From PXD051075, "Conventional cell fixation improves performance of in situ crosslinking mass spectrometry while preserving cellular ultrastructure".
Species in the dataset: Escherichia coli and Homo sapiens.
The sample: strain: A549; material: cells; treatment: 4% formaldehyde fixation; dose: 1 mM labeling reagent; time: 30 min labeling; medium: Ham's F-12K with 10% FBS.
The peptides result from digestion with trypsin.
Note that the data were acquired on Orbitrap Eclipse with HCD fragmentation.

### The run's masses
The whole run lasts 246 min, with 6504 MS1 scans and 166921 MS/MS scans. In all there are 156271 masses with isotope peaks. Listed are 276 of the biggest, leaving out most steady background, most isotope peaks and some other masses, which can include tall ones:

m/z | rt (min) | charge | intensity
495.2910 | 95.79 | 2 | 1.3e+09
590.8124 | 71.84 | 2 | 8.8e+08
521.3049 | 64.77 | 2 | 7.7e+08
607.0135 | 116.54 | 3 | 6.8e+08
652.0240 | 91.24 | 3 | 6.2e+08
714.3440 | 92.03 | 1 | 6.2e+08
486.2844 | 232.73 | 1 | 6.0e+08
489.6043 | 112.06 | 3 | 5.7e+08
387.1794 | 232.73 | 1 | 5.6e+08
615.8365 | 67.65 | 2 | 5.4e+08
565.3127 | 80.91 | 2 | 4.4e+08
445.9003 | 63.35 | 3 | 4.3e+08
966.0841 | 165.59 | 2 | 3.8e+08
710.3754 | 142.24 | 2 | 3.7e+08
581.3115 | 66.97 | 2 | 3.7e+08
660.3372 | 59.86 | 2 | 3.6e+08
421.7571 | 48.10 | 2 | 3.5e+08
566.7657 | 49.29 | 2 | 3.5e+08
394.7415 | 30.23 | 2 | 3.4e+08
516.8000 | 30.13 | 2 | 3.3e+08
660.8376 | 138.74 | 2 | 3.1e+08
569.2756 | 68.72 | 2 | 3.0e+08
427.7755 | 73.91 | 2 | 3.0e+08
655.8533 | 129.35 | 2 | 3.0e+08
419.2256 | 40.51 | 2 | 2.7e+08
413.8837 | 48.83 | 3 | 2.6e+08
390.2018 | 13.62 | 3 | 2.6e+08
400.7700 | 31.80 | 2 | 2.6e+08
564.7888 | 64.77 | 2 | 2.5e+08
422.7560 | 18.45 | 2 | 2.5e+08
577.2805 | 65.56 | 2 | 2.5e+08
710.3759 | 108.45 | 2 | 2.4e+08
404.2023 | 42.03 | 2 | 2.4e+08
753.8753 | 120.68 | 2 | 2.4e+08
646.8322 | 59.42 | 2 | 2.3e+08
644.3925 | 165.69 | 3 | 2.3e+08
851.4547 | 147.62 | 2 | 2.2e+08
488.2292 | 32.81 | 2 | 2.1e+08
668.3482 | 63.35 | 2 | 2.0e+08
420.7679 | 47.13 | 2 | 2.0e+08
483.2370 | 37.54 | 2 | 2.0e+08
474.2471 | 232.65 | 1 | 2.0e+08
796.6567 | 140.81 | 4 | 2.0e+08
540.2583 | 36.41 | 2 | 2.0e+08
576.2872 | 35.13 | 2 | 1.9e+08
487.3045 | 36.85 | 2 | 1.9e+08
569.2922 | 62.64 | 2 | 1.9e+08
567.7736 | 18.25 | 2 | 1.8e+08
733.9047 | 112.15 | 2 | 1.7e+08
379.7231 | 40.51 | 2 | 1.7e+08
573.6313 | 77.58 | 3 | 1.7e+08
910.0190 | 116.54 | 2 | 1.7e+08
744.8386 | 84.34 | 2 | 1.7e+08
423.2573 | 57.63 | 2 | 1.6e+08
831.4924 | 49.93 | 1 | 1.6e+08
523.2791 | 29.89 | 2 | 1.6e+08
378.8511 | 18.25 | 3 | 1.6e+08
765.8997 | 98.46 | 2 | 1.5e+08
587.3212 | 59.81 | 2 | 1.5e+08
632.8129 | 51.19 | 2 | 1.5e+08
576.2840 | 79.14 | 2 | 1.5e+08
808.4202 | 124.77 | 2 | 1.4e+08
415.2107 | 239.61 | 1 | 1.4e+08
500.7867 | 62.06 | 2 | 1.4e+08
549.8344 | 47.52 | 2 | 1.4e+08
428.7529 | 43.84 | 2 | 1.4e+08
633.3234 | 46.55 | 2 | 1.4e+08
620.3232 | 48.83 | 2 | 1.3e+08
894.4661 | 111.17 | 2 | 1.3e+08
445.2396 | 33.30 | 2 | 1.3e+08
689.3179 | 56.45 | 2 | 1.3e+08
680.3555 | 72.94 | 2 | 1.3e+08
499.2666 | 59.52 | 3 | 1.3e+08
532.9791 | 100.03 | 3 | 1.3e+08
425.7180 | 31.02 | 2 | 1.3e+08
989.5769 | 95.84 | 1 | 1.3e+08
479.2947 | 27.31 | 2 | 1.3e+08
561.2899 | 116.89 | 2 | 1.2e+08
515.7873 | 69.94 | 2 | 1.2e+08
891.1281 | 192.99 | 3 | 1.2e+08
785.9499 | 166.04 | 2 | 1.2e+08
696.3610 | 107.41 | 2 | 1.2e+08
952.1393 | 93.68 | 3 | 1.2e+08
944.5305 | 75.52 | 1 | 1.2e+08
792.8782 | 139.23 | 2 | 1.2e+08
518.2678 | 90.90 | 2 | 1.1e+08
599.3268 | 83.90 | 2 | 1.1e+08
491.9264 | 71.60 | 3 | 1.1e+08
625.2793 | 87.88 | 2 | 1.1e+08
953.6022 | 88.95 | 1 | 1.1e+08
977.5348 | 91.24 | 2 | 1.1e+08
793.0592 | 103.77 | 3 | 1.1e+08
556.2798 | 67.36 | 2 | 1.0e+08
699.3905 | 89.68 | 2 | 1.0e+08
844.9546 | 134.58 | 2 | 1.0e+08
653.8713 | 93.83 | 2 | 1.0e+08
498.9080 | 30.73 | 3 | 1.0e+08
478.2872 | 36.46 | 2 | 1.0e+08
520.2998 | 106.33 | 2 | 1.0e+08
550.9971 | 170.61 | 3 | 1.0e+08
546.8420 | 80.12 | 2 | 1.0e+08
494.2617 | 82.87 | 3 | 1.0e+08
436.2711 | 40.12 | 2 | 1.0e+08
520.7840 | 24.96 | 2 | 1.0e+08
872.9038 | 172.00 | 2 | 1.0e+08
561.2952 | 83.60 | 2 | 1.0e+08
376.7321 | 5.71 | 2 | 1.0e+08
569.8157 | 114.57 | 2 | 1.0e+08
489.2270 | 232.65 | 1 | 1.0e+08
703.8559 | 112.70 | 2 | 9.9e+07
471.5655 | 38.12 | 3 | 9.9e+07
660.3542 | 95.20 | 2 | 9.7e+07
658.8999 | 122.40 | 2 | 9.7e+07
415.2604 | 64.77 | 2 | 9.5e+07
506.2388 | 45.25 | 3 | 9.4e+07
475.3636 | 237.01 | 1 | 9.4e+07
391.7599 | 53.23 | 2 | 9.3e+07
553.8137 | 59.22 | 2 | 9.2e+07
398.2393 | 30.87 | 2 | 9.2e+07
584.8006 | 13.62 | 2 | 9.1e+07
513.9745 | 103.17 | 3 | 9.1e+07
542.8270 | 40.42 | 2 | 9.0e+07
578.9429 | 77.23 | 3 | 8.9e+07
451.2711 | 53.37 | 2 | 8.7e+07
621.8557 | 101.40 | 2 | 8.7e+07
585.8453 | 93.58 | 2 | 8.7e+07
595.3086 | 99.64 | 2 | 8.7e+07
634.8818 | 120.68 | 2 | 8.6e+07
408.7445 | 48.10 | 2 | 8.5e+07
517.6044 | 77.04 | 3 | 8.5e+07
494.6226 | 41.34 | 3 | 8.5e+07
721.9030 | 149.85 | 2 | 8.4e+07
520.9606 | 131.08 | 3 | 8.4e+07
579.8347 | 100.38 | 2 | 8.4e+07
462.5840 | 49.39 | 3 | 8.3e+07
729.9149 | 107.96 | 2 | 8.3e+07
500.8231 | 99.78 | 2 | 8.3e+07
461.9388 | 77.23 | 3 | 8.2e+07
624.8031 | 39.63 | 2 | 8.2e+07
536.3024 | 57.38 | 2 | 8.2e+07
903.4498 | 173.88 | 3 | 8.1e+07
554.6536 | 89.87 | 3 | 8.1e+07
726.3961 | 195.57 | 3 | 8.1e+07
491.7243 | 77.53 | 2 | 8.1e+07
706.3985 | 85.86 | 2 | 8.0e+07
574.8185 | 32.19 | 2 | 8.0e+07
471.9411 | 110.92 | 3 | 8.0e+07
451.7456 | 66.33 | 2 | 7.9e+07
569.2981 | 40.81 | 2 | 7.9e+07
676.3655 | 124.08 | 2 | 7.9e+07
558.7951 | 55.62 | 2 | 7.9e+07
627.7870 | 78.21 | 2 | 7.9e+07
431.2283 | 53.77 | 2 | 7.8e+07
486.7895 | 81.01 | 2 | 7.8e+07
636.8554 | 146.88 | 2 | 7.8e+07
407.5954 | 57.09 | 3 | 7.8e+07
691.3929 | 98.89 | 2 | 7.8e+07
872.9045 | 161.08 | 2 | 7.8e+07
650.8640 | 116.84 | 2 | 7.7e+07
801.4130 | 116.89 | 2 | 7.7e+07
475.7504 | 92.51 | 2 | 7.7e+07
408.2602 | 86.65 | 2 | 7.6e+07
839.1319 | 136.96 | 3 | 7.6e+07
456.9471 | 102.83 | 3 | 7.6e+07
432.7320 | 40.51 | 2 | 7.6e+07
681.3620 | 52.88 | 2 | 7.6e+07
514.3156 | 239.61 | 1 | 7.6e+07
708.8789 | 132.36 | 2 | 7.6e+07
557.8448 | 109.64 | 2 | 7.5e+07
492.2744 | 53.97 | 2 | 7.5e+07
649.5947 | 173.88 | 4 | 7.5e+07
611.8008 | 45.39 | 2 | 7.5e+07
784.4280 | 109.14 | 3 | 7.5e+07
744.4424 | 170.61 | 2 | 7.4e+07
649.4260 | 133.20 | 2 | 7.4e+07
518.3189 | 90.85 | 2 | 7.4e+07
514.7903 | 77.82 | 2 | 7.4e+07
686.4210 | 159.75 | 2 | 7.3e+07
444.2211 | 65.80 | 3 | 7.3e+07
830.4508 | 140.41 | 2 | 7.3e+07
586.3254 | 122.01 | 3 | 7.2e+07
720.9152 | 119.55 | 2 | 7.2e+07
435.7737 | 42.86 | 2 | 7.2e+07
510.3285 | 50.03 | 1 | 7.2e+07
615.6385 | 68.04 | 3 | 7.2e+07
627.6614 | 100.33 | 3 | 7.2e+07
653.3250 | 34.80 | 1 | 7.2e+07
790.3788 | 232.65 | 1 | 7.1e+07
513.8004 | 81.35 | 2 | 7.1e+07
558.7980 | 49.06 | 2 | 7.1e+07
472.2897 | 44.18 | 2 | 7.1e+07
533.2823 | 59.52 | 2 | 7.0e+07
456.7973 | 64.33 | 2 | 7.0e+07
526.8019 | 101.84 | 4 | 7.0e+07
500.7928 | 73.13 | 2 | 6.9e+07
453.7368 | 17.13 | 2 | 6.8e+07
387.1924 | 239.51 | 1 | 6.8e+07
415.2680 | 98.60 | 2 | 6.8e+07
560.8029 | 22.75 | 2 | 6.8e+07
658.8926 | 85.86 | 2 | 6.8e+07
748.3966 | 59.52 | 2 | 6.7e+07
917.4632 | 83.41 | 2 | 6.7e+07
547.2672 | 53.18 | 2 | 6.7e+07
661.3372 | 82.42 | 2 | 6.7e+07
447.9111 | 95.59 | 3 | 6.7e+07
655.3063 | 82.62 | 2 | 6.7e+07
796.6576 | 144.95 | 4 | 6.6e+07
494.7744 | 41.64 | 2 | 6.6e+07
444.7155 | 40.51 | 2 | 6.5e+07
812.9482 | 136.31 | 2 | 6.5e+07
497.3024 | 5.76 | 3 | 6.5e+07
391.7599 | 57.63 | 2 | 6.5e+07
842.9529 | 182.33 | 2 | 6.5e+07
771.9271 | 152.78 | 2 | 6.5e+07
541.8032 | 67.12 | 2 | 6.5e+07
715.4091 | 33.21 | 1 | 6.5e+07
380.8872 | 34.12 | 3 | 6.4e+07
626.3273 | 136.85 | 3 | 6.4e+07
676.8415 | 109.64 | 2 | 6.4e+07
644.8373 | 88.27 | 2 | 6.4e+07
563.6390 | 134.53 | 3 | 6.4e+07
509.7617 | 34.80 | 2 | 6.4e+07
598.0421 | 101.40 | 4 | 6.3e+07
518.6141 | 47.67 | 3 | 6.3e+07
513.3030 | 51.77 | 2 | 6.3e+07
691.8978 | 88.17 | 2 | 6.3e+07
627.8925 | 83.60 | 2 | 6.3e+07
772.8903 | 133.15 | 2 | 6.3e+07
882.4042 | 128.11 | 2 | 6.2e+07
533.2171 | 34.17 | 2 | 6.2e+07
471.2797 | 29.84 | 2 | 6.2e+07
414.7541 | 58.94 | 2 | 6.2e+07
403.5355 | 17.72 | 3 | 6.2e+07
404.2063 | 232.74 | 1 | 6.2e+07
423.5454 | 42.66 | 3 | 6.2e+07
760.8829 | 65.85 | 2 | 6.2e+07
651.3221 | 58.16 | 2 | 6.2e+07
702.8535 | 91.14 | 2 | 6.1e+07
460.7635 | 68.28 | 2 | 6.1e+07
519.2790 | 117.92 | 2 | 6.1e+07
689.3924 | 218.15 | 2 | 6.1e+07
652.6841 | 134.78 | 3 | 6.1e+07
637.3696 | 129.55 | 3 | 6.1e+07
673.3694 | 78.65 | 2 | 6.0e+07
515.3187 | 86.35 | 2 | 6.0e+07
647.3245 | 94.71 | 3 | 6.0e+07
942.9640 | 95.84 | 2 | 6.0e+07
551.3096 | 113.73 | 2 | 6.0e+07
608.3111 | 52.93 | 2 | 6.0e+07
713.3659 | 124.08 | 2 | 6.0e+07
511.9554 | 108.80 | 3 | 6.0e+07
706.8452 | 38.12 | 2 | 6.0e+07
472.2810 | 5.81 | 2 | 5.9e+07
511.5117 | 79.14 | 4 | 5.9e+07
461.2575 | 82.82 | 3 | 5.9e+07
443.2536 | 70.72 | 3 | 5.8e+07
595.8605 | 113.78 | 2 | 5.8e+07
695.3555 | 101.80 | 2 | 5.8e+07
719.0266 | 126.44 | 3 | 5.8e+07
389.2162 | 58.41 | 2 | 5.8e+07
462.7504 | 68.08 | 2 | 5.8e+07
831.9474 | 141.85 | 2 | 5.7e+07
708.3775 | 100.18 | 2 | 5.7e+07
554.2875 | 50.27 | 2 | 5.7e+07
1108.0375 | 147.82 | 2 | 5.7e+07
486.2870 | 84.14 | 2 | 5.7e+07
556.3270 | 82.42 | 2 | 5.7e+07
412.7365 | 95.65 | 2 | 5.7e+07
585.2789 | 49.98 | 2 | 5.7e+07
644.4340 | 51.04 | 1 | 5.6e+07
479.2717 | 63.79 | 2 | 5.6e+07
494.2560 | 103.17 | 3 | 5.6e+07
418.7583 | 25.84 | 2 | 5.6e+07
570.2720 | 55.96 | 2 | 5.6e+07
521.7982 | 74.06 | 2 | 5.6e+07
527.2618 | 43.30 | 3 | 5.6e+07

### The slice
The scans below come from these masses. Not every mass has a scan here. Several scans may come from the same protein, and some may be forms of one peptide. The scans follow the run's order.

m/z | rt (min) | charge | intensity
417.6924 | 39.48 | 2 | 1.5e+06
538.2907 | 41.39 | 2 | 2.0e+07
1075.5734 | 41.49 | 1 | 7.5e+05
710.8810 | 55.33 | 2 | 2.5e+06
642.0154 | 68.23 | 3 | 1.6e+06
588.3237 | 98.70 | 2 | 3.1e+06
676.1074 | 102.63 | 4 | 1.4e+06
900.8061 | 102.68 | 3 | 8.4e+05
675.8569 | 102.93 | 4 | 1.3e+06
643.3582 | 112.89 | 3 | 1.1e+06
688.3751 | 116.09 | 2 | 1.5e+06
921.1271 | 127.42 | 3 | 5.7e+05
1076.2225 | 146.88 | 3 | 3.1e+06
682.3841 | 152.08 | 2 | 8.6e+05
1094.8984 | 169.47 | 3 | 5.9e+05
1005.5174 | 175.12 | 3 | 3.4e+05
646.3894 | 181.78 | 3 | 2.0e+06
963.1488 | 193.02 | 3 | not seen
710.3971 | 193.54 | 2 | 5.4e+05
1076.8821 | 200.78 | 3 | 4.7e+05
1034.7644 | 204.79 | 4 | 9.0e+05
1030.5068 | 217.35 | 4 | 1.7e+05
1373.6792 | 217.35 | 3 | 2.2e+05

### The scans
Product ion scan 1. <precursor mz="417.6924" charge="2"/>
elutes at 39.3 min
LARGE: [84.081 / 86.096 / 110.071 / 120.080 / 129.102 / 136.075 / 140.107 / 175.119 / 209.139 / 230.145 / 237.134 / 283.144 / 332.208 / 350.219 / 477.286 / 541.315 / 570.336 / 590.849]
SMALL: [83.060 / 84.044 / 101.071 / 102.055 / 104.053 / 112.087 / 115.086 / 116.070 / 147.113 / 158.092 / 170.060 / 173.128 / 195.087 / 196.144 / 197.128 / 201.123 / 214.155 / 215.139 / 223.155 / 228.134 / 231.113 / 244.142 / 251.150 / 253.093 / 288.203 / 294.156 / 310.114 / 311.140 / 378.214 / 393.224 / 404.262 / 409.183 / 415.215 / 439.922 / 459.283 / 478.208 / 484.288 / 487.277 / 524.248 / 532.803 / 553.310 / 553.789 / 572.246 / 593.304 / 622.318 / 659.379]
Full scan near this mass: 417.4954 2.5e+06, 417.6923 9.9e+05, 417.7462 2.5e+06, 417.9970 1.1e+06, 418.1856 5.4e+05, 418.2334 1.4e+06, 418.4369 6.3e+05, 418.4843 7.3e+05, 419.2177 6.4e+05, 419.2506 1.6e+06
Candidate peptides:
- FYVGHDP [possible, 60%]
From: NADH dehydrogenase [ubiquinone] 1 alpha subcomplex subunit 6 (NDUFA6, P56556), if the peptide is right
Peaks accounted for:
110.071,immonium H
120.080,immonium F
136.075,immonium Y
283.144,a2
409.183,precursor-NH3²⁺
310.114,internal GHD
116.070,y1
294.156,internal VGH
311.140,b2
524.248,y5

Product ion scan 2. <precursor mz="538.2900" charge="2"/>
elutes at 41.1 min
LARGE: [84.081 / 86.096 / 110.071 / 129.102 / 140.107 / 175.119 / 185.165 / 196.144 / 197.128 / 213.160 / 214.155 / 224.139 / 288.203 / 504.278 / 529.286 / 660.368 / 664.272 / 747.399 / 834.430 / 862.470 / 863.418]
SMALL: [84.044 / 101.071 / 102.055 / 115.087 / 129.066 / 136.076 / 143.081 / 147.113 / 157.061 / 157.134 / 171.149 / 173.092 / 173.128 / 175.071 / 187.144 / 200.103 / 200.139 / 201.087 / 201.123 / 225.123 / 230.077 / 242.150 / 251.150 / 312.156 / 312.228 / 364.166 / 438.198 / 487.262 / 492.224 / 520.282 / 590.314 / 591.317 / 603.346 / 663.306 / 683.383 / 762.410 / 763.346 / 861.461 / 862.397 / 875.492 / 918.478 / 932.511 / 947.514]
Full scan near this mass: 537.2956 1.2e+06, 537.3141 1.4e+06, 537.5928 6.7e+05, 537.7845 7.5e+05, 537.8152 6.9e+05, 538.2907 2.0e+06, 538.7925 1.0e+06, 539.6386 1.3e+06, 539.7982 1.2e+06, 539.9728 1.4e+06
Candidate peptides:
- QLSSGVSEIR [confident, 99%]
From: Heat shock protein beta-1 (HSPB1, P04792)
Peaks accounted for:
834.430,y8
529.286,precursor-H2O²⁺
86.096,immonium L/I
504.278,y4
660.368,y6
214.155,a2
747.399,y7
175.119,y1
288.203,y2
224.139,b2-H2O
242.150,b2
603.346,y5
101.071,a1
312.156,b3-NH3
84.044,immonium E-H2O
173.128,internal LS-CO
225.123,b2-NH3
157.061,internal SS-H2O
175.071,internal SS
102.055,immonium E
947.514,y9
201.123,internal LS

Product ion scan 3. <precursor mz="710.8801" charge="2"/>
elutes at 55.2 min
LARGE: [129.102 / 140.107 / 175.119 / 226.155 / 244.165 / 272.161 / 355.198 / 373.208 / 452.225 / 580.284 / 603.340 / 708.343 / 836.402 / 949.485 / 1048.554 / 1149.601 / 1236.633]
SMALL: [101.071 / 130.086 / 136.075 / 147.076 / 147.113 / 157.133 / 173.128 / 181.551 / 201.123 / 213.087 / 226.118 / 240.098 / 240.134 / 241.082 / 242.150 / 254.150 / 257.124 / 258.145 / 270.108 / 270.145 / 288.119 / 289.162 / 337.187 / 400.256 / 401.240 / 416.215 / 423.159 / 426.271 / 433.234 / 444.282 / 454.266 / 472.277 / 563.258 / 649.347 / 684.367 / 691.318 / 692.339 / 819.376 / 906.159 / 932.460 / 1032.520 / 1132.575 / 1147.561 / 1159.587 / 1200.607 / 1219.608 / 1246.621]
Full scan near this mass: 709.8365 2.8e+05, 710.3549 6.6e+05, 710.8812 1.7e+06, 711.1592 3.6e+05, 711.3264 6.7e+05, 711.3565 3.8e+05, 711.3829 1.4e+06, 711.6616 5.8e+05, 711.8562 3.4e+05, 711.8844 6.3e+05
Candidate peptides:
- K(+56.03)STVLQQQYNR [probable, 85%]
From: Talin-1 (TLN1, Q9Y490)
Peaks accounted for:
949.485,y7
836.402,y6
1149.601,y9
1236.633,y10
1048.554,y8
708.343,y5
373.208,b3
272.161,b2
355.198,b3-H2O
244.165,a2
580.284,y4
175.119,y1
452.225,y3
454.266,b4-H2O
254.150,b2-H2O
157.133,a1
289.162,y2
819.376,y6-NH3
444.282,a4
932.460,y7-NH3
257.124,internal QQ
1132.575,y9-NH3
472.277,b4
136.075,immonium Y
201.123,internal TV
173.128,internal TV-CO
691.318,y5-NH3
1219.608,y10-NH3
242.150,internal LQ
401.240,internal STVL
563.258,y4-NH3
101.071,immonium Q

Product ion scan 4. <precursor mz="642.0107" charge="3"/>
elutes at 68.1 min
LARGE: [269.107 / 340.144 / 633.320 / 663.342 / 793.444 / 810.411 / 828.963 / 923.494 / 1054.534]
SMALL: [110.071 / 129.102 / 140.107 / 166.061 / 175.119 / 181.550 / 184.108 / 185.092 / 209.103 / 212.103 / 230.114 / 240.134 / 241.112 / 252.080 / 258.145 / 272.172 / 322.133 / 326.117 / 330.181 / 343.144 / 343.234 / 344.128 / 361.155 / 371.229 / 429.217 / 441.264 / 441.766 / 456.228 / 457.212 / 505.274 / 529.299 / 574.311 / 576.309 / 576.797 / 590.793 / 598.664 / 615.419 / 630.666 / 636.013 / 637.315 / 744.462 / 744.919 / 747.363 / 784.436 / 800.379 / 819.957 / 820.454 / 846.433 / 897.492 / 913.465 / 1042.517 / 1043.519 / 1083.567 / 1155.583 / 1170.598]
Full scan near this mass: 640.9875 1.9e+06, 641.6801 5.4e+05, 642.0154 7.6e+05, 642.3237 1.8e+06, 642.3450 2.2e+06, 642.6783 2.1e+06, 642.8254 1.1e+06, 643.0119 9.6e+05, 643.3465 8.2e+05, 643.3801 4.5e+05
Candidate peptides:
- TLREQGVEEHETLLLR selected as M+1 [possible, 60%]
From: Talin-1 (TLN1, Q9Y490), if the peptide is right
Peaks accounted for:
175.119,y1
110.071,immonium H
744.462,y6
636.013,precursor-NH3³⁺
1043.519,b9+i
615.419,y5
846.433,y14-NH3²⁺
1042.517,b9
784.436,b7
441.766,y7²⁺+i
441.264,y7²⁺

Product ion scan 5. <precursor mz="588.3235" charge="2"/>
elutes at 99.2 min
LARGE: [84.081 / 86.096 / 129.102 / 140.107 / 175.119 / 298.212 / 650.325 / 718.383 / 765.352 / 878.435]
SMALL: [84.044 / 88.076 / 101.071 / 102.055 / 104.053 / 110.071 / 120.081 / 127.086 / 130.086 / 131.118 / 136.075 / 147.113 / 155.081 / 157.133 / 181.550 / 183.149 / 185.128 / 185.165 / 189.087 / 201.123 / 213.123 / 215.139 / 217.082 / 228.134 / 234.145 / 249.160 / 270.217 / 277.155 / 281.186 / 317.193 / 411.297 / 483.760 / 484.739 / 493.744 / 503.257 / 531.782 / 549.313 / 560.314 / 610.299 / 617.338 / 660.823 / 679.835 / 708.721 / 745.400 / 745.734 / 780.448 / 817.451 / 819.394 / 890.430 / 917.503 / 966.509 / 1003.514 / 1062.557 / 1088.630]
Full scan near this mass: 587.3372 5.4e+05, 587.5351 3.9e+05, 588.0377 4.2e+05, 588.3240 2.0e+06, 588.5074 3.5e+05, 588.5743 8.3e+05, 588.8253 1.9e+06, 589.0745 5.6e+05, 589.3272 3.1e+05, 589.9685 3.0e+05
Candidate peptides:
- LK(+56.03)IDFGEAAR [probable, 90%]
From: Guanine nucleotide-binding protein G(i) subunit alpha-3 (GNAI3, P08754)
Peaks accounted for:
878.435,y8
298.212,b2
765.352,y7
650.325,y6
86.096,immonium L/I
175.119,y1
120.081,immonium F
270.217,a2
503.257,y5
281.186,b2-NH3
531.782,y9²⁺
317.193,y3
1062.557,y9
411.297,b3
102.055,immonium E
84.044,immonium E-H2O

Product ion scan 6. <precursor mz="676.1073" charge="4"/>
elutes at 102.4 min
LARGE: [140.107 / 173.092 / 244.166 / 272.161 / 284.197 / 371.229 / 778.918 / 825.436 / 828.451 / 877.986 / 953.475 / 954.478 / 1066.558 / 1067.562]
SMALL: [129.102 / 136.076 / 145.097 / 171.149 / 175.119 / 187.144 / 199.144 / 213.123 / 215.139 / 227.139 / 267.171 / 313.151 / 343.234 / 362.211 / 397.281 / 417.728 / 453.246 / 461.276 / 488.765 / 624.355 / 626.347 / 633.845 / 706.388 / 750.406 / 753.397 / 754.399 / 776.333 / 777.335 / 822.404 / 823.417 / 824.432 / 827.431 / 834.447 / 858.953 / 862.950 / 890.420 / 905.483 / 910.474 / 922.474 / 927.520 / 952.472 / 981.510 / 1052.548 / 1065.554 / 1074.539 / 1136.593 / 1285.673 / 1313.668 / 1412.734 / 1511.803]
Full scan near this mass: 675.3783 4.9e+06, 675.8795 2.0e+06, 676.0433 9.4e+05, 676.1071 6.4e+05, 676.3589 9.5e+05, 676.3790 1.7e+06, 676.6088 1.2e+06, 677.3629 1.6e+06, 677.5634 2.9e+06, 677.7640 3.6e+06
Candidate peptides:
- LEHAAK(+56.03)QAAASATQTIAAAQHAASTPK selected as M+1 [possible, 40%]
From: Talin-1 (TLN1, Q9Y490), if the peptide is right
Peaks accounted for:
244.166,y2
1052.548,y11
453.246,b8²⁺
215.139,a2
417.728,b7²⁺
129.102,y1-H2O
488.765,b9²⁺
981.510,y10
706.388,b6
827.431,y17²⁺
862.950,y18²⁺
834.447,b7
227.139,y2-NH3
905.483,b8
910.474,y9
822.404,y8-NH3
633.845,y13²⁺

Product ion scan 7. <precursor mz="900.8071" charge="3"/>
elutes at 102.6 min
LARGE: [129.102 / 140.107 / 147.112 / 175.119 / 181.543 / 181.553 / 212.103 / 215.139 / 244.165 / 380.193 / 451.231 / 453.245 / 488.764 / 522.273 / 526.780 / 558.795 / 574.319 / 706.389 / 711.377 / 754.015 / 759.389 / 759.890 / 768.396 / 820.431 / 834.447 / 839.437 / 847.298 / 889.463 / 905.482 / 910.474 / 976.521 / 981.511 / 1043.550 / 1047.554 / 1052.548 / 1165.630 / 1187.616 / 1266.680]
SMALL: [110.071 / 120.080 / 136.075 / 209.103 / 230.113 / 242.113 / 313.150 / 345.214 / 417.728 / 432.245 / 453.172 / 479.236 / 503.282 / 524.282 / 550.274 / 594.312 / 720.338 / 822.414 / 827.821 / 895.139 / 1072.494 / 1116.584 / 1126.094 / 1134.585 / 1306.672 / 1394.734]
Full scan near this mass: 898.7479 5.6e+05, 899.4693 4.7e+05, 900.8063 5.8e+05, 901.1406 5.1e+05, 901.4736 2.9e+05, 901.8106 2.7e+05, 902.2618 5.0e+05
Candidate peptides:
- LEHAAK(+56.03)QAAASATQTIAAAQHAASTPK [probable, 90%]
From: Talin-1 (TLN1, Q9Y490)
Peaks accounted for:
1052.548,y11
981.511,y10
1266.680,y13
910.474,y9
244.165,y2
129.102,y1-H2O
1165.630,y12
1047.554,b10
706.389,b6
976.521,b9
380.193,b3
759.890,b15-H2O²⁺+i
834.447,b7
488.764,b9²⁺
905.482,b8
453.245,b8²⁺
711.377,y7
759.389,b15-H2O²⁺
526.780,y11²⁺
839.437,y8
889.463,y19-H2O²⁺
215.139,a2
451.231,b4
1187.616,b12-H2O
768.396,b15²⁺
147.112,y1
558.795,b11-H2O²⁺
212.103,internal TQ-H2O
574.319,y6
1116.584,b11-H2O
110.071,immonium H
345.214,y3
524.282,b10²⁺
1394.734,y14
230.113,internal TQ
503.282,y5
895.139,precursor-NH3³⁺
594.312,b12-H2O²⁺
1306.672,b13
822.414,y8-NH3
432.245,y4
209.103,internal HA
417.728,b7²⁺
1134.585,b11

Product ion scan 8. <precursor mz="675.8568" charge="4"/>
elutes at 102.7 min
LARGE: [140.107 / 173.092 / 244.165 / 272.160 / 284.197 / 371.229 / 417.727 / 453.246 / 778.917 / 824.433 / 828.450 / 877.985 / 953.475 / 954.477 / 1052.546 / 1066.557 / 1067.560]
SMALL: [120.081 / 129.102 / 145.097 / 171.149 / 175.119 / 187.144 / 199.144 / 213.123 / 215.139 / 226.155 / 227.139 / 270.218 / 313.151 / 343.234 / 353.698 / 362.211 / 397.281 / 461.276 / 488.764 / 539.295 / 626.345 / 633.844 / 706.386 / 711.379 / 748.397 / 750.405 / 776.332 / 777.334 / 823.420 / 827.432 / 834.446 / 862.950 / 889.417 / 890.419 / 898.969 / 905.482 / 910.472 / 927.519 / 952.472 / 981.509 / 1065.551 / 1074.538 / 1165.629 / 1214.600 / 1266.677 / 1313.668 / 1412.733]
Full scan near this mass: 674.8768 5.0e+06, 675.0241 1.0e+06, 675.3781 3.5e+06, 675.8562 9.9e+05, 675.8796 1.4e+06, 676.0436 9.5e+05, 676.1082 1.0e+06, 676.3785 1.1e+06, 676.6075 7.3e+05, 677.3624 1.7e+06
The same neutral mass as scan 7, at another charge and at about the same time. Shared peaks include that scan's b9²⁺, y2, y7, y9, y10, y11, y12 and y13.
Candidate peptides:
- LEHAAK(+56.03)QAAASATQTIAAAQHAASTPK [probable, 90%]
From: Talin-1 (TLN1, Q9Y490)
Peaks accounted for:
244.165,y2
453.246,b8²⁺
1052.546,y11
417.727,b7²⁺
129.102,y1-H2O
706.386,b6
981.509,y10
633.844,y13²⁺
862.950,y18²⁺
488.764,b9²⁺
215.139,a2
905.482,b8
834.446,b7
353.698,b6²⁺
827.432,y17²⁺
1165.629,y12
748.397,y15²⁺
910.472,y9
226.155,y2-H2O
1266.677,y13
227.139,y2-NH3
711.379,y7

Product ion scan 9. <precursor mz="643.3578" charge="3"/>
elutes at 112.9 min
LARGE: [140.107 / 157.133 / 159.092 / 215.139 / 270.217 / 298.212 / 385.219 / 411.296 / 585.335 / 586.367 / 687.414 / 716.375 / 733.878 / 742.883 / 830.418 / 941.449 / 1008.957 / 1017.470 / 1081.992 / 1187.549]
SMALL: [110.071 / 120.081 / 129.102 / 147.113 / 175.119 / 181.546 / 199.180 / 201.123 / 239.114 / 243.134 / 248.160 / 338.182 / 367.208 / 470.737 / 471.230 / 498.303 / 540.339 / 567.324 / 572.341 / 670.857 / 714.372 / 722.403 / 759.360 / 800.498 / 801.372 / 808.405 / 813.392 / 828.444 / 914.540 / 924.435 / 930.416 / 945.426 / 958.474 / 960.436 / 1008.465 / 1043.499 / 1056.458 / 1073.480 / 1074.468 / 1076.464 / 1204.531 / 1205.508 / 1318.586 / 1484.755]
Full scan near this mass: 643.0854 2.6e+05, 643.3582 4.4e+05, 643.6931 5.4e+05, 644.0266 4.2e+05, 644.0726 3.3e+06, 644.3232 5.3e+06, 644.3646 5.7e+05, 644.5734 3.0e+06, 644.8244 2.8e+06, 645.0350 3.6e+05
Candidate peptides:
- TKEVIQEWNLTNIK(+56.03)R [possible, 40%]
From: Talin-1 (TLN1, Q9Y490), if the peptide is right
Peaks accounted for:
687.414,y5
159.092,immonium W
586.367,y4
670.857,y10-NH3²⁺
914.540,y7
175.119,y1
800.498,y6
828.444,b7

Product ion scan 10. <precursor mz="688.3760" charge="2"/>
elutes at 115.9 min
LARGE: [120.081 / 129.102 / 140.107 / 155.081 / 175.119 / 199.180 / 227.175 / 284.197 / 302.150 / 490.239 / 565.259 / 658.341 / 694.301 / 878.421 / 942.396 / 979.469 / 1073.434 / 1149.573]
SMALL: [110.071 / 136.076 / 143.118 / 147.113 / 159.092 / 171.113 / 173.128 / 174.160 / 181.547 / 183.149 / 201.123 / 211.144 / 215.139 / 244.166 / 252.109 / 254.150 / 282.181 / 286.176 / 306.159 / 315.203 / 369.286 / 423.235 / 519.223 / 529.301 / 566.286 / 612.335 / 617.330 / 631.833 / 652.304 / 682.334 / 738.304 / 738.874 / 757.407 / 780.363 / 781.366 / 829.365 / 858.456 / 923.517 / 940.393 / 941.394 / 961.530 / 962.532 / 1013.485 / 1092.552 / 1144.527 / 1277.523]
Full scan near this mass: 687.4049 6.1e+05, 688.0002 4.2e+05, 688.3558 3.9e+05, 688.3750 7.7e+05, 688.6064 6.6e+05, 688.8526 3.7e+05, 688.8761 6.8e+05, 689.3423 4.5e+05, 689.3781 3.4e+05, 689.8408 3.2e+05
Candidate peptides:
- LLGITK(+56.03)EC(+57.02)VMR [probable, 90%]
From: Talin-1 (TLN1, Q9Y490)
Peaks accounted for:
979.469,y7
1149.573,y9
199.180,a2
284.197,b3
878.421,y6
175.119,y1
694.301,y5
227.175,b2
490.239,y7²⁺
565.259,y4
143.118,internal LG-CO
1092.552,y8
306.159,y2
631.833,y10²⁺
215.139,internal IT
171.113,internal LG
566.286,y9-H2O²⁺
286.176,internal TK(+56.03)

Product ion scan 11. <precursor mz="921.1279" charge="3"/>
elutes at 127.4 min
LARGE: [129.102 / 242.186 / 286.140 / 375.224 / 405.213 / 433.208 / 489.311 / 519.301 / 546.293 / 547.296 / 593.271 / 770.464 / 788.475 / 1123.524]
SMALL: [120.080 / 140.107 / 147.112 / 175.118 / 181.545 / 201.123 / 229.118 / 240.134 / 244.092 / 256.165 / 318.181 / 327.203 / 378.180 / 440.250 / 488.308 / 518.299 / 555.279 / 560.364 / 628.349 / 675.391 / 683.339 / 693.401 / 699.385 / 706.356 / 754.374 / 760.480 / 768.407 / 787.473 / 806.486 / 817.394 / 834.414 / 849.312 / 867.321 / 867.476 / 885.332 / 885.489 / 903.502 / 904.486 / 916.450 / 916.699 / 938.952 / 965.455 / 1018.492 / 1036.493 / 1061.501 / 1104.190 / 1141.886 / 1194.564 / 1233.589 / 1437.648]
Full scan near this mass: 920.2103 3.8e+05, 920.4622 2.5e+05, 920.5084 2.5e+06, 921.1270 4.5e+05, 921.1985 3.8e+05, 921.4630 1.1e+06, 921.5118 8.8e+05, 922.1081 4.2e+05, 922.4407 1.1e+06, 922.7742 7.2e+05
Candidate peptides:
- MVAAAK(+56.03)ASVPTIQDQASAMQLSQC(+57.02)AK [probable, 90%]
From: Talin-1 (TLN1, Q9Y490)
Peaks accounted for:
129.102,y1-H2O
1123.524,y10
593.271,y5
965.455,y8
1194.564,y11
706.356,y6
378.180,y3
867.476,b9-H2O
628.349,b6
699.385,b7
1036.493,y9
834.414,y7
201.123,y2-NH3
147.112,y1
768.407,b8-H2O
1437.648,y13
885.489,b9
938.952,y17²⁺
817.394,y7-NH3

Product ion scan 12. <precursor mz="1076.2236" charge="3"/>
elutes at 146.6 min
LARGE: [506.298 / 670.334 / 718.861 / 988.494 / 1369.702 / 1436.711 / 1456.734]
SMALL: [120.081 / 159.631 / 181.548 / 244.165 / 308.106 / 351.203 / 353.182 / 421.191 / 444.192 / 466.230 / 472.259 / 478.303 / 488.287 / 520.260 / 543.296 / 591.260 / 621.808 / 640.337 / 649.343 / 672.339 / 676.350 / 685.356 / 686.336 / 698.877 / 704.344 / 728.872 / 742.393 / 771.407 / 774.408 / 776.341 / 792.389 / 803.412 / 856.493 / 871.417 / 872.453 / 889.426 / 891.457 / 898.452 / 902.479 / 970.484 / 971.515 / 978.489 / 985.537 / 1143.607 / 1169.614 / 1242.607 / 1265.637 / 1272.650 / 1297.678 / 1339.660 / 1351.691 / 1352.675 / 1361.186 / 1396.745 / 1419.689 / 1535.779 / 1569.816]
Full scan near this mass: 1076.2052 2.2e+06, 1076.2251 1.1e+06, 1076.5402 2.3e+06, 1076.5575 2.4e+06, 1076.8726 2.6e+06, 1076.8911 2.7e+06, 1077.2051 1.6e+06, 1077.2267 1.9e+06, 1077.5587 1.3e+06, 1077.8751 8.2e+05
Candidate peptides:
- KYTLPPGVDPTQVSSSLSPEGTLTVEAPMPK [confident, 99%]
From: Heat shock protein beta-1 (HSPB1, P04792)
Peaks accounted for:
1369.702,y13
1456.734,y14
506.298,b4
466.230,internal PPGVD
244.165,y2
685.356,y13²⁺
971.515,b9
472.259,y4
543.296,y5
1143.607,y11
872.453,y8
672.339,y6
1352.675,y13-NH3
1297.678,b12
1272.650,y12
856.493,b8
1361.186,y27²⁺
1396.745,b13
985.537,y9
676.350,y13-H2O²⁺
771.407,y7
1169.614,b11
649.343,b12²⁺
488.287,b4-H2O
698.877,b13²⁺
742.393,b14²⁺
728.872,y14²⁺
1351.691,y13-H2O
478.303,a4
1569.816,y15
640.337,b12-H2O²⁺
351.203,internal PPGV
Another precursor seems to contribute: VLSSSGSEAAVPSVC(+57.02)FLVPPPNQEAQEAVTR (3+), giving y7 774.408, b10 889.426, b11 988.494, y11 1242.607, y12 1339.660, y13 1436.711, y14 1535.779

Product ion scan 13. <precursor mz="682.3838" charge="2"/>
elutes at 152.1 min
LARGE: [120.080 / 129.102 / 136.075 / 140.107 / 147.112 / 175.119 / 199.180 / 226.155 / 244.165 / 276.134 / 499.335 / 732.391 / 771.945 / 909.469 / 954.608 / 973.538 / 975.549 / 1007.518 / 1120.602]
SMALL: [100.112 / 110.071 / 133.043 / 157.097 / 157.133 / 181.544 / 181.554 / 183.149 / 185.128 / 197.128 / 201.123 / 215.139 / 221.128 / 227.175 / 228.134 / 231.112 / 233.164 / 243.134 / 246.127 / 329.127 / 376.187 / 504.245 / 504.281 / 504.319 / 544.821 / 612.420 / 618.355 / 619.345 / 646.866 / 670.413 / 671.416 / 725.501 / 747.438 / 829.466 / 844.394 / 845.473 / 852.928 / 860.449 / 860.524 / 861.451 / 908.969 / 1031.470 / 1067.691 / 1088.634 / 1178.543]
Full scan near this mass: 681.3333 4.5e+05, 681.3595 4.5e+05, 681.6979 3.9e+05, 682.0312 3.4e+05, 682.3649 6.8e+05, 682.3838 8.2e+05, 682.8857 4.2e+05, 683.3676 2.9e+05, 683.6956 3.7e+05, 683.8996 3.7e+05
Candidate peptides:
- AGFLDLKDFLPK [confident, 99%]
From: Talin-1 (TLN1, Q9Y490)
Peaks accounted for:
244.165,y2
120.080,immonium F
129.102,y1-H2O
975.549,y8
276.134,b3
1120.602,b10
147.112,y1
1007.518,b9
226.155,y2-H2O
747.438,y6
860.524,y7
1088.634,y9
504.319,y4
504.245,b5
860.449,b8
544.821,y9²⁺
618.355,y10²⁺
504.281,internal LKDF
619.345,y5
376.187,internal FLD
646.866,y11²⁺

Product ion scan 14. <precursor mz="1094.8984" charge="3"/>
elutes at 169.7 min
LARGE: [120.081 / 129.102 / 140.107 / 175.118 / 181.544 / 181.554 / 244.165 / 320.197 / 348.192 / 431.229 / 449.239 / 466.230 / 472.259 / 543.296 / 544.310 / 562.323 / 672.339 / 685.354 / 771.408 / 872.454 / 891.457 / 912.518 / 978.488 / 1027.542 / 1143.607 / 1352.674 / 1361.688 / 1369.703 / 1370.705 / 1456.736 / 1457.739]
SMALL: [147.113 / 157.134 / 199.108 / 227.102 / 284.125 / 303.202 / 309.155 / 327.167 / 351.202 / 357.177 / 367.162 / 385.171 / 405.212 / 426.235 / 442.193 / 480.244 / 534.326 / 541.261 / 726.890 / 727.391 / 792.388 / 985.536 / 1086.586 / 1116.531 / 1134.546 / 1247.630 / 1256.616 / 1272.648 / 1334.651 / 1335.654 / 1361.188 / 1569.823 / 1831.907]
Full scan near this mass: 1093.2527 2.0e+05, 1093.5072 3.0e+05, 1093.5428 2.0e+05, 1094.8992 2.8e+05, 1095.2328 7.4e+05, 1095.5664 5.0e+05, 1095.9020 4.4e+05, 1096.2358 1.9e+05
Compared with scan 12, this peptide measures about 56.02 Da heavier. The peaks in common include scan 12's y9, y11, y12, y13, y13²⁺, y14, y15 and y27²⁺. Shifted by that mass, divided by the ion's charge: that scan's b4 to 562.323, b8 to 912.518, b9 to 1027.542, b13²⁺ to 726.890.
Candidate peptides:
- K(+56.03)YTLPPGVDPTQVSSSLSPEGTLTVEAPMPK [probable, 90%]
From: Heat shock protein beta-1 (HSPB1, P04792)
Peaks accounted for:
1370.705,b26²⁺
1369.703,y13
449.239,b3
466.230,internal PPGVD
244.165,y2
1457.739,y14+i
431.229,b3-H2O
348.192,b2
1456.736,y14
472.259,y4
1352.674,y13-NH3
543.296,y5
562.323,b4
1143.607,y11
544.310,b4-H2O
1361.688,b26-H2O²⁺
912.518,b8
872.454,y8
672.339,y6
320.197,a2
685.354,y13²⁺
771.408,y7
1027.542,b9
129.102,y1-H2O
985.536,y9
426.235,internal PTQV
727.391,b13²⁺+i
327.167,internal PTQ
227.102,internal PE
284.125,internal PEG
1247.630,b24-H2O²⁺
1569.823,y15
534.326,a4
442.193,internal DPTQ
157.134,a1
1086.586,y10
726.890,b13²⁺
199.108,internal PT
1272.648,y12
351.202,internal PPGV
385.171,internal PEGT
309.155,internal PTQ-H2O
147.113,y1
1361.188,y27²⁺

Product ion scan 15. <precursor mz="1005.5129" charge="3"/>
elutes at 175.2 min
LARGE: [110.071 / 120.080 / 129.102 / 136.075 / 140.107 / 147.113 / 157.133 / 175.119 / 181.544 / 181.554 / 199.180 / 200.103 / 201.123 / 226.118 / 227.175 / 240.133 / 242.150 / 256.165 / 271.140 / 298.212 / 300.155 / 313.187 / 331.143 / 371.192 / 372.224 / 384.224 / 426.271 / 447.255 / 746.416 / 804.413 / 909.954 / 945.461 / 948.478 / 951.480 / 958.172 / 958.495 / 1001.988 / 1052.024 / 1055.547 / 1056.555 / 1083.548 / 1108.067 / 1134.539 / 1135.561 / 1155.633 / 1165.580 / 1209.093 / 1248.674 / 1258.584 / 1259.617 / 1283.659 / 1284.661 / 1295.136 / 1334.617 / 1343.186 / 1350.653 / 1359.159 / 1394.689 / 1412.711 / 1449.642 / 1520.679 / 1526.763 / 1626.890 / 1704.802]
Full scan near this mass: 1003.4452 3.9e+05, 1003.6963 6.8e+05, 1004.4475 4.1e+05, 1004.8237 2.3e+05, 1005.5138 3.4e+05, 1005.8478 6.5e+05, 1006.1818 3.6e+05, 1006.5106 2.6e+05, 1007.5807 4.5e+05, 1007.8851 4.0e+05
Candidate peptides:
- ILAQATSDLVNAIK(+56.03)ADAEGESDLENSRK [probable, 85%]
From: Talin-1 (TLN1, Q9Y490)
Peaks accounted for:
199.180,a2
227.175,b2
371.192,internal K(+56.03)AD
200.103,internal AQ
1295.136,y24²⁺
1259.617,y23²⁺
1394.689,y26²⁺
1334.617,y12
1520.679,y14
1001.988,y18²⁺
298.212,b3
129.102,y1-H2O
1704.802,y15
1209.093,y22²⁺
1134.539,y10
256.165,internal K(+56.03)A
1165.580,y21²⁺
746.416,y6
1108.067,y20²⁺
384.224,internal LAQA
1449.642,y13
313.187,internal LAQ
271.140,internal AQA
147.113,y1
1359.159,y25²⁺
426.271,b4
948.478,y8
1350.653,y25-NH3²⁺

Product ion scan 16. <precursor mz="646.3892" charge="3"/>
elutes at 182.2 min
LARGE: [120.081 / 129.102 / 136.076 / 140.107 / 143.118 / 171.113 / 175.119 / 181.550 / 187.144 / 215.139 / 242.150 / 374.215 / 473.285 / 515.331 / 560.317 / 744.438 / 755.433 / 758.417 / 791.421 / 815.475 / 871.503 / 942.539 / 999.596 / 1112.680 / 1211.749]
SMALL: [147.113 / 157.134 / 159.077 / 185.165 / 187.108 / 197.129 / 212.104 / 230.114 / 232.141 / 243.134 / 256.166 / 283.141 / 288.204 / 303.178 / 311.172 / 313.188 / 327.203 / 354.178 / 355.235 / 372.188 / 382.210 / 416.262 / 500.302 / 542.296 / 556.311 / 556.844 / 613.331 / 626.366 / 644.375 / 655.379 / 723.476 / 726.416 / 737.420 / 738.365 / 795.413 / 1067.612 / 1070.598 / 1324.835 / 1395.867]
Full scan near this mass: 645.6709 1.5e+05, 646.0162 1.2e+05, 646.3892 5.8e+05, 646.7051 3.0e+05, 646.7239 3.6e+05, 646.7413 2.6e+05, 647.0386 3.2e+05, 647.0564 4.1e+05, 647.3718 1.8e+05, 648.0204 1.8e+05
Candidate peptides:
- AVASAAAALVLK(+56.03)AK(+56.03)SVAQR [probable, 90%]
From: Talin-1 (TLN1, Q9Y490)
Peaks accounted for:
815.475,y7
999.596,y8
1112.680,y9
560.317,y5
143.118,a2
744.438,y6
171.113,b2
374.215,y3
242.150,b3
175.119,y1
1211.749,y10
473.285,y4
303.178,y2
500.302,y8²⁺
212.104,internal ASA-H2O
726.416,b9
382.210,b5-H2O
542.296,b7
613.331,b8
311.172,b4-H2O
1324.835,y11
256.166,internal K(+56.03)A
556.844,y9²⁺
230.114,internal ASA
1395.867,y12
159.077,internal AS
355.235,internal AALV
327.203,internal AAAL
187.108,internal SV

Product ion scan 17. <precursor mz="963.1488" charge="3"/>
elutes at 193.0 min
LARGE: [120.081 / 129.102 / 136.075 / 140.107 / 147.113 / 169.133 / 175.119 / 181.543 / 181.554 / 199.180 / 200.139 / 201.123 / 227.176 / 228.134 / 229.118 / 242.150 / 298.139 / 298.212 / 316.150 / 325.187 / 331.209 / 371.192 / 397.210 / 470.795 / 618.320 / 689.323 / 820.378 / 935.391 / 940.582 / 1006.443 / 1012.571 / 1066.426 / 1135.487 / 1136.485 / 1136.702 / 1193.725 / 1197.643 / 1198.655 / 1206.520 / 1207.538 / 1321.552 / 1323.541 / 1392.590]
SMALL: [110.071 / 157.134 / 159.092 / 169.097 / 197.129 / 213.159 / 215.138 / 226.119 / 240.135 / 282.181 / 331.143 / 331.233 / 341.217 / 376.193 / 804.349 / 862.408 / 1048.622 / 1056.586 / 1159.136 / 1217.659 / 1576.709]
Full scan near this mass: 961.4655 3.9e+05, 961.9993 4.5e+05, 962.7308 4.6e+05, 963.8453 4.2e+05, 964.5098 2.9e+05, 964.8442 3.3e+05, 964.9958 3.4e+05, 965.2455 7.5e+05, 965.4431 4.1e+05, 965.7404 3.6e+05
Candidate peptides:
- ILAQATSDLVNAIK(+56.03)ADAEGESDLENSR selected as M+1 [probable, 90%]
From: Talin-1 (TLN1, Q9Y490)
Peaks accounted for:
1006.443,y9
371.192,internal K(+56.03)AD
1392.590,y13
1321.552,y12
175.119,y1
199.180,a2
820.378,y7
1198.655,b12+i
1136.485,y10+i
1012.571,b10
1197.643,b12
227.176,b2
1206.520,y11
1135.487,y10
618.320,y5
298.139,internal SDL-H2O
316.150,internal SDL
298.212,b3
1576.709,y14
376.193,y3

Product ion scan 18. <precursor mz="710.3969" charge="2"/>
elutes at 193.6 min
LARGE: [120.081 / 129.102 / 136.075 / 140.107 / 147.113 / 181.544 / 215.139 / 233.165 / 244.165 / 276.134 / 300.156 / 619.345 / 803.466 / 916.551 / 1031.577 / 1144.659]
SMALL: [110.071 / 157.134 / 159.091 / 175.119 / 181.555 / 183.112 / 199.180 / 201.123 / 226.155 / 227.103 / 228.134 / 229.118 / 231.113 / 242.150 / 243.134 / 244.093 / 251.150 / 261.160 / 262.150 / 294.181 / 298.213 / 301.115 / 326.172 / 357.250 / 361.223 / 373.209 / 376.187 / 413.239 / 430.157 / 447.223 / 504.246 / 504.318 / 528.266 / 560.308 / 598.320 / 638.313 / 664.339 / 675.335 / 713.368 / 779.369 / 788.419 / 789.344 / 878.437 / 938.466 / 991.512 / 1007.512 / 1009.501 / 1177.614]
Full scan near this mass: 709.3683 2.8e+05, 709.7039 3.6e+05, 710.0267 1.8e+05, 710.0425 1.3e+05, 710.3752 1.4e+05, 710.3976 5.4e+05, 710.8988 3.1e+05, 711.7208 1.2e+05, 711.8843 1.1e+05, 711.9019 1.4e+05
Compared with scan 13, this peptide measures about 56.03 Da heavier. Recurring here: scan 13's b3, b5, y1, y2, y4 and y5. Shifted by that mass: scan 13's y6 to 803.466, y7 to 916.551, y8 to 1031.577, y9 to 1144.659.
Candidate peptides:
- AGFLDLK(+56.03)DFLPK [probable, 90%]
From: Talin-1 (TLN1, Q9Y490)
Peaks accounted for:
120.081,immonium F
244.165,y2
1031.577,y8
276.134,b3
803.466,y6
916.551,y7
1144.659,y9
233.165,internal FL-CO
300.156,internal K(+56.03)D
619.345,y5
147.113,y1
129.102,y1-H2O
226.155,y2-H2O
357.250,y3
201.123,internal LD-CO
413.239,internal DLK(+56.03)
504.318,y4
376.187,internal FLD
528.266,internal DLK(+56.03)D
447.223,internal K(+56.03)DF
261.160,internal FL
560.308,internal LK(+56.03)DF
504.246,b5
229.118,internal LD
298.213,internal LK(+56.03)

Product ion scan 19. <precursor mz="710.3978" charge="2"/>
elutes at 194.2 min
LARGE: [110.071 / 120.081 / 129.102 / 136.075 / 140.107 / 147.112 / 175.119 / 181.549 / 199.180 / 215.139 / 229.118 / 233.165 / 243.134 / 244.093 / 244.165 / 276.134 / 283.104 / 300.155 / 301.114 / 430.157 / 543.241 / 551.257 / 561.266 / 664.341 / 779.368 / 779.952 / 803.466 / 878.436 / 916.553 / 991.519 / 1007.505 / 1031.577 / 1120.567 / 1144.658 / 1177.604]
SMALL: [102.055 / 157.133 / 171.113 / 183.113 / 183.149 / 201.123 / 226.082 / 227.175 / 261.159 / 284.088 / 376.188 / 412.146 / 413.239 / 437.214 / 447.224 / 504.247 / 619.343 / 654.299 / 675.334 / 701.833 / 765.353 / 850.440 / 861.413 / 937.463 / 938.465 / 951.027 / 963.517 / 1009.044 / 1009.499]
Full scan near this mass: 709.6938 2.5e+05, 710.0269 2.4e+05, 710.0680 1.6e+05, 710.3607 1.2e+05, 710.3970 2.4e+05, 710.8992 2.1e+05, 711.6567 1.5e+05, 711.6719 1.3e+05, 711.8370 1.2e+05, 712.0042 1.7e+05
Same precursor as scan 18. Shared peaks include that scan's b5, y1, y2, y5, y6, y7, y8 and y9.
Candidate peptides:
- AGFLDLK(+56.03)DFLPK [probable, 90%]
From: Talin-1 (TLN1, Q9Y490)
Peaks accounted for:
120.081,immonium F
1031.577,y8
244.165,y2
276.134,b3
1144.658,y9
129.102,y1-H2O
916.553,y7
803.466,y6
147.112,y1
619.343,y5
413.239,internal DLK(+56.03)
504.247,b5
376.188,internal FLD
447.224,internal K(+56.03)DF

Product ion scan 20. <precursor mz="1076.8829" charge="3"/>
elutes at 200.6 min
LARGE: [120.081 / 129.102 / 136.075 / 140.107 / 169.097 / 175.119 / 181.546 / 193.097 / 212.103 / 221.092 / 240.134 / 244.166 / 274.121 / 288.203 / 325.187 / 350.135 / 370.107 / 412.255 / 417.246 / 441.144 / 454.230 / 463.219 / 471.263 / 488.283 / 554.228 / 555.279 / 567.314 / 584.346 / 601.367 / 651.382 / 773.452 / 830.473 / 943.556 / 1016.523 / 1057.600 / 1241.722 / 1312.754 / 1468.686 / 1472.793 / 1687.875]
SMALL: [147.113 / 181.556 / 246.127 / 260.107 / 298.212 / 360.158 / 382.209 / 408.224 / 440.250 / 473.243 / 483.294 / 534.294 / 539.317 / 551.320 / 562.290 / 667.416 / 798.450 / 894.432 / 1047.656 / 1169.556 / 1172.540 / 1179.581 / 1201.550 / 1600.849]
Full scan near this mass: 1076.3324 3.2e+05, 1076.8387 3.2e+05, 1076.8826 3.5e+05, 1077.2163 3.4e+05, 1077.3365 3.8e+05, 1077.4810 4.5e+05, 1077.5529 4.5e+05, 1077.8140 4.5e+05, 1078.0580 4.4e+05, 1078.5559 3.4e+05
Candidate peptides:
- ASVPTIQDQASAMQLSQC(+57.02)AK(+56.03)NLGTALAELR [possible, 40%]
From: Talin-1 (TLN1, Q9Y490), if the peptide is right
Peaks accounted for:
830.473,y8
1057.600,y10
412.255,internal K(+56.03)NL
1241.722,y11
488.283,y4
288.203,y2
1472.793,y13
175.119,y1
1312.754,y12
943.556,y9
240.134,b3-H2O
417.246,y3
601.367,y5
773.452,y7
1687.875,y15
555.279,internal PTIQD
483.294,internal AK(+56.03)NL
440.250,internal PTIQ
551.320,b6-H2O
1600.849,y14

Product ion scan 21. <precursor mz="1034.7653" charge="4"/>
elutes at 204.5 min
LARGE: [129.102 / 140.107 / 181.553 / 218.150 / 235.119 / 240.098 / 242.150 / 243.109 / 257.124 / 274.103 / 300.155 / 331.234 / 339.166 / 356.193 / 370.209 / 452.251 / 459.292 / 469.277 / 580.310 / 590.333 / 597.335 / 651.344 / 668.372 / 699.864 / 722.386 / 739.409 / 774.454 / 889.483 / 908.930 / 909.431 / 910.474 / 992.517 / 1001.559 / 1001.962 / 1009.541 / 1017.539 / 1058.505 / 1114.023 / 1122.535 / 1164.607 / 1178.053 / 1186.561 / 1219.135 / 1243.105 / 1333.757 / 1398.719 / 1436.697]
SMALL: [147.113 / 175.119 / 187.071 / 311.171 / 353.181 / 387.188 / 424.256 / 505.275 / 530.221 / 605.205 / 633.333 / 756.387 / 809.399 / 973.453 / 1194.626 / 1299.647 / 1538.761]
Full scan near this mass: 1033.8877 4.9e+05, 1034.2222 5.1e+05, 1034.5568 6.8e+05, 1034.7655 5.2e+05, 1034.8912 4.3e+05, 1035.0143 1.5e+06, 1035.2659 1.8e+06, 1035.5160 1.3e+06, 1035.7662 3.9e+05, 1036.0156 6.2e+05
Candidate peptides:
- QNLLQAAGNVGQASGELLQQIGESDTDPHFQDALMQLAK [confident, 99%]
From: Talin-1 (TLN1, Q9Y490)
Peaks accounted for:
1001.962,y18²⁺
1398.719,y12
699.864,y12²⁺
356.193,b3
1058.505,y19²⁺
992.517,b10-NH3
1178.053,y21-NH3²⁺
1164.607,y10
469.277,b4
243.109,b2
909.431,y16²⁺+i
739.409,b7
257.124,internal QQ
1114.023,y20-NH3²⁺
370.209,internal LQQ
242.150,internal LQ
910.474,b9
774.454,y7
339.166,b3-NH3
597.335,b5
1009.541,b10
908.930,y16²⁺
235.119,internal PH
218.150,y2
331.234,y3
1017.539,y9
1243.105,y22²⁺
590.333,y5
452.251,b4-NH3
300.155,internal GEL
668.372,b6
1186.561,y21²⁺
722.386,b7-NH3
580.310,b5-NH3
274.103,internal SGE
459.292,y4
129.102,y1-H2O
1122.535,y20²⁺
889.483,y8
187.071,internal GE
973.453,y17²⁺
1194.626,b12
1299.647,y23²⁺
147.113,y1
387.188,internal SGEL
1538.761,b16

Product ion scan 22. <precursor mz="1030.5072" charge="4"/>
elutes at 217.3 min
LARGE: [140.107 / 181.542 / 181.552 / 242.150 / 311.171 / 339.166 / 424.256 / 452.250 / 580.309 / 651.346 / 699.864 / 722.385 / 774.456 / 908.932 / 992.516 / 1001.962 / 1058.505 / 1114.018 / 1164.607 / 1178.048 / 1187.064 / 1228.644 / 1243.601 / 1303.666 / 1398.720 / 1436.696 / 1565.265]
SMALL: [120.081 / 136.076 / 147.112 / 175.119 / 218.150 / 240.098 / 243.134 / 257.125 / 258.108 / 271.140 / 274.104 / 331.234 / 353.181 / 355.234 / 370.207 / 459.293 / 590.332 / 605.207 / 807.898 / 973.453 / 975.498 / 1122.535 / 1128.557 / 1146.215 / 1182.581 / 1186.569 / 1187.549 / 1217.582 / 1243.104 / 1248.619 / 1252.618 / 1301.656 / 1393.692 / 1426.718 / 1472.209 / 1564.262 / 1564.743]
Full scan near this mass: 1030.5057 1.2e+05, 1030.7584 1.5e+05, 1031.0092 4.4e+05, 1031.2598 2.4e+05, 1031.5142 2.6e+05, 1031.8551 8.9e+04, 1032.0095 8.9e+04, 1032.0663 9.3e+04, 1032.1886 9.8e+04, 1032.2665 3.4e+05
Relative to scan 21, the neutral mass is about 17.03 Da lighter. Shared peaks include that scan's y12²⁺, y16²⁺, y17²⁺, y18²⁺, y19²⁺, y20²⁺, y21²⁺ and y22²⁺. Moved by the same mass: that scan's b3 to 339.166, b4 to 452.250, b5 to 580.309, b6 to 651.346, b7 to 722.385.
Candidate peptides:
- (-17.03)-QNLLQAAGNVGQASGELLQQIGESDTDPHFQDALMQLAK [confident, 99%]
From: Talin-1 (TLN1, Q9Y490)
Peaks accounted for:
651.346,b6
339.166,b3
452.250,b4
1398.720,y12
699.864,y12²⁺
1001.962,y18²⁺
242.150,internal LQ
580.309,b5
992.516,b10
311.171,a3
424.256,a4
1058.505,y19²⁺
1114.018,y20-NH3²⁺
1178.048,y21-NH3²⁺
1187.064,y21²⁺+i
1243.601,y22²⁺+i
722.385,b7
908.932,y16²⁺
1164.607,y10
774.456,y7
274.104,internal SGE
807.898,y14²⁺
973.453,y17²⁺
355.234,internal LLQ
1564.262,y29²⁺
590.332,y5
1122.535,y20²⁺
120.081,immonium F
1243.104,y22²⁺
331.234,y3
147.112,y1
243.134,internal EL
1301.656,y11
1186.569,y21²⁺
271.140,internal QAA
459.293,y4
218.150,y2
975.498,b10-NH3
257.125,internal QQ
370.207,internal LQQ

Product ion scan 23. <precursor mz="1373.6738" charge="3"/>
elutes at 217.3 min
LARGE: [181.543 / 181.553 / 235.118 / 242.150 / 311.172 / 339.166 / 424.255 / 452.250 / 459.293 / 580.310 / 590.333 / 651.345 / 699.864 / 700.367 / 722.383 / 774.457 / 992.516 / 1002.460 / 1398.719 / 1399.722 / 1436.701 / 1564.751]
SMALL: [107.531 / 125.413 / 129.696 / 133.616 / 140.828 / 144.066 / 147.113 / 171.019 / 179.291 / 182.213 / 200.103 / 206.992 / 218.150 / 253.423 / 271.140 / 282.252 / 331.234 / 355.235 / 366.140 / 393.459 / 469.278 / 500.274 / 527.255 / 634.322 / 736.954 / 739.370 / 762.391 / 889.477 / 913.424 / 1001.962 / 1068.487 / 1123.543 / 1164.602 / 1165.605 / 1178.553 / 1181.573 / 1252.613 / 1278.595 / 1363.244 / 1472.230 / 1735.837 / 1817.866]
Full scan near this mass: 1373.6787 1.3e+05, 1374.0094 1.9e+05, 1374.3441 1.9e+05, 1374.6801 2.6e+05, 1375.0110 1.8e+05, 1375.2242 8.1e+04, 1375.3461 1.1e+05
Same neutral mass as scan 22, at another charge and at about the same time. Shared peaks include scan 22's y3, y4, y5, y7, y10, y12, y12²⁺ and y18²⁺.
Candidate peptides:
- (-17.03)-QNLLQAAGNVGQASGELLQQIGESDTDPHFQDALMQLAK [probable, 90%]
From: Talin-1 (TLN1, Q9Y490)
Peaks accounted for:
651.345,b6
339.166,b3
1399.722,y12+i
1398.719,y12
452.250,b4
580.310,b5
424.255,a4
311.172,a3
992.516,b10
1002.460,y18²⁺+i
700.367,y12²⁺+i
242.150,internal LQ
722.383,b7
590.333,y5
774.457,y7
235.118,internal PH
459.293,y4
699.864,y12²⁺
218.150,y2
331.234,y3
200.103,internal QA
1001.962,y18²⁺
469.278,internal NLLQ
271.140,internal QAA
889.477,y8
634.322,b6-NH3
147.113,y1
1164.602,y10
355.235,internal LLQ

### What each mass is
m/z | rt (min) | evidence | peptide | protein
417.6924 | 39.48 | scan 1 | FYVGHDP (uncertain) | NDUFA6, if the peptide is right
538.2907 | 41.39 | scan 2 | QLSSGVSEIR | HSPB1
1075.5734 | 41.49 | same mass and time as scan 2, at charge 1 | QLSSGVSEIR | HSPB1
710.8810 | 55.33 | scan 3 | K(+56.03)STVLQQQYNR | TLN1
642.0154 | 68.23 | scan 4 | TLREQGVEEHETLLLR selected as M+1 (uncertain) | TLN1, if the peptide is right
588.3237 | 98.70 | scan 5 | LK(+56.03)IDFGEAAR | GNAI3
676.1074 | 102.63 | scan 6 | LEHAAK(+56.03)QAAASATQTIAAAQHAASTPK selected as M+1 (only a guess) | TLN1, if the peptide is right
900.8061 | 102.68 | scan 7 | LEHAAK(+56.03)QAAASATQTIAAAQHAASTPK | TLN1
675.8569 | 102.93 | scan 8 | LEHAAK(+56.03)QAAASATQTIAAAQHAASTPK | TLN1
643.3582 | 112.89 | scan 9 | TKEVIQEWNLTNIK(+56.03)R (only a guess) | TLN1, if the peptide is right
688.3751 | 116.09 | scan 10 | LLGITK(+56.03)EC(+57.02)VMR | TLN1
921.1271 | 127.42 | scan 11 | MVAAAK(+56.03)ASVPTIQDQASAMQLSQC(+57.02)AK | TLN1
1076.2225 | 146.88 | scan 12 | KYTLPPGVDPTQVSSSLSPEGTLTVEAPMPK | HSPB1
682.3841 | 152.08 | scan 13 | AGFLDLKDFLPK | TLN1
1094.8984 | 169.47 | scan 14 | K(+56.03)YTLPPGVDPTQVSSSLSPEGTLTVEAPMPK | HSPB1
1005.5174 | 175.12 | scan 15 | ILAQATSDLVNAIK(+56.03)ADAEGESDLENSRK | TLN1
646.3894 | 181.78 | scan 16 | AVASAAAALVLK(+56.03)AK(+56.03)SVAQR | TLN1
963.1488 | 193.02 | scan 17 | ILAQATSDLVNAIK(+56.03)ADAEGESDLENSR selected as M+1 | TLN1
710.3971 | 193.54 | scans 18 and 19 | AGFLDLK(+56.03)DFLPK | TLN1
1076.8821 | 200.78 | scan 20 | ASVPTIQDQASAMQLSQC(+57.02)AK(+56.03)NLGTALAELR (only a guess) | TLN1, if the peptide is right
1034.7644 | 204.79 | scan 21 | QNLLQAAGNVGQASGELLQQIGESDTDPHFQDALMQLAK | TLN1
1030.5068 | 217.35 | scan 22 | (-17.03)-QNLLQAAGNVGQASGELLQQIGESDTDPHFQDALMQLAK | TLN1
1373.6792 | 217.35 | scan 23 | (-17.03)-QNLLQAAGNVGQASGELLQQIGESDTDPHFQDALMQLAK | TLN1

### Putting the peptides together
- Scans 2, 12 and 14: 2 peptides of Heat shock protein beta-1 (HSPB1, P04792). These scans cover residues 80-89 and 141-171 of its 205 residues.
- Scans 3, 7, 8, 10, 11, 13, 15, 16, 17, 18, 19, 21, 22 and 23: 9 peptides of Talin-1 (TLN1, Q9Y490). These scans cover residues 257-268, 329-339, 428-438, 635-692, 828-855, 917-943 and 1000-1025 of its 2541 residues. Scans 4, 6, 9 and 20 may belong here too.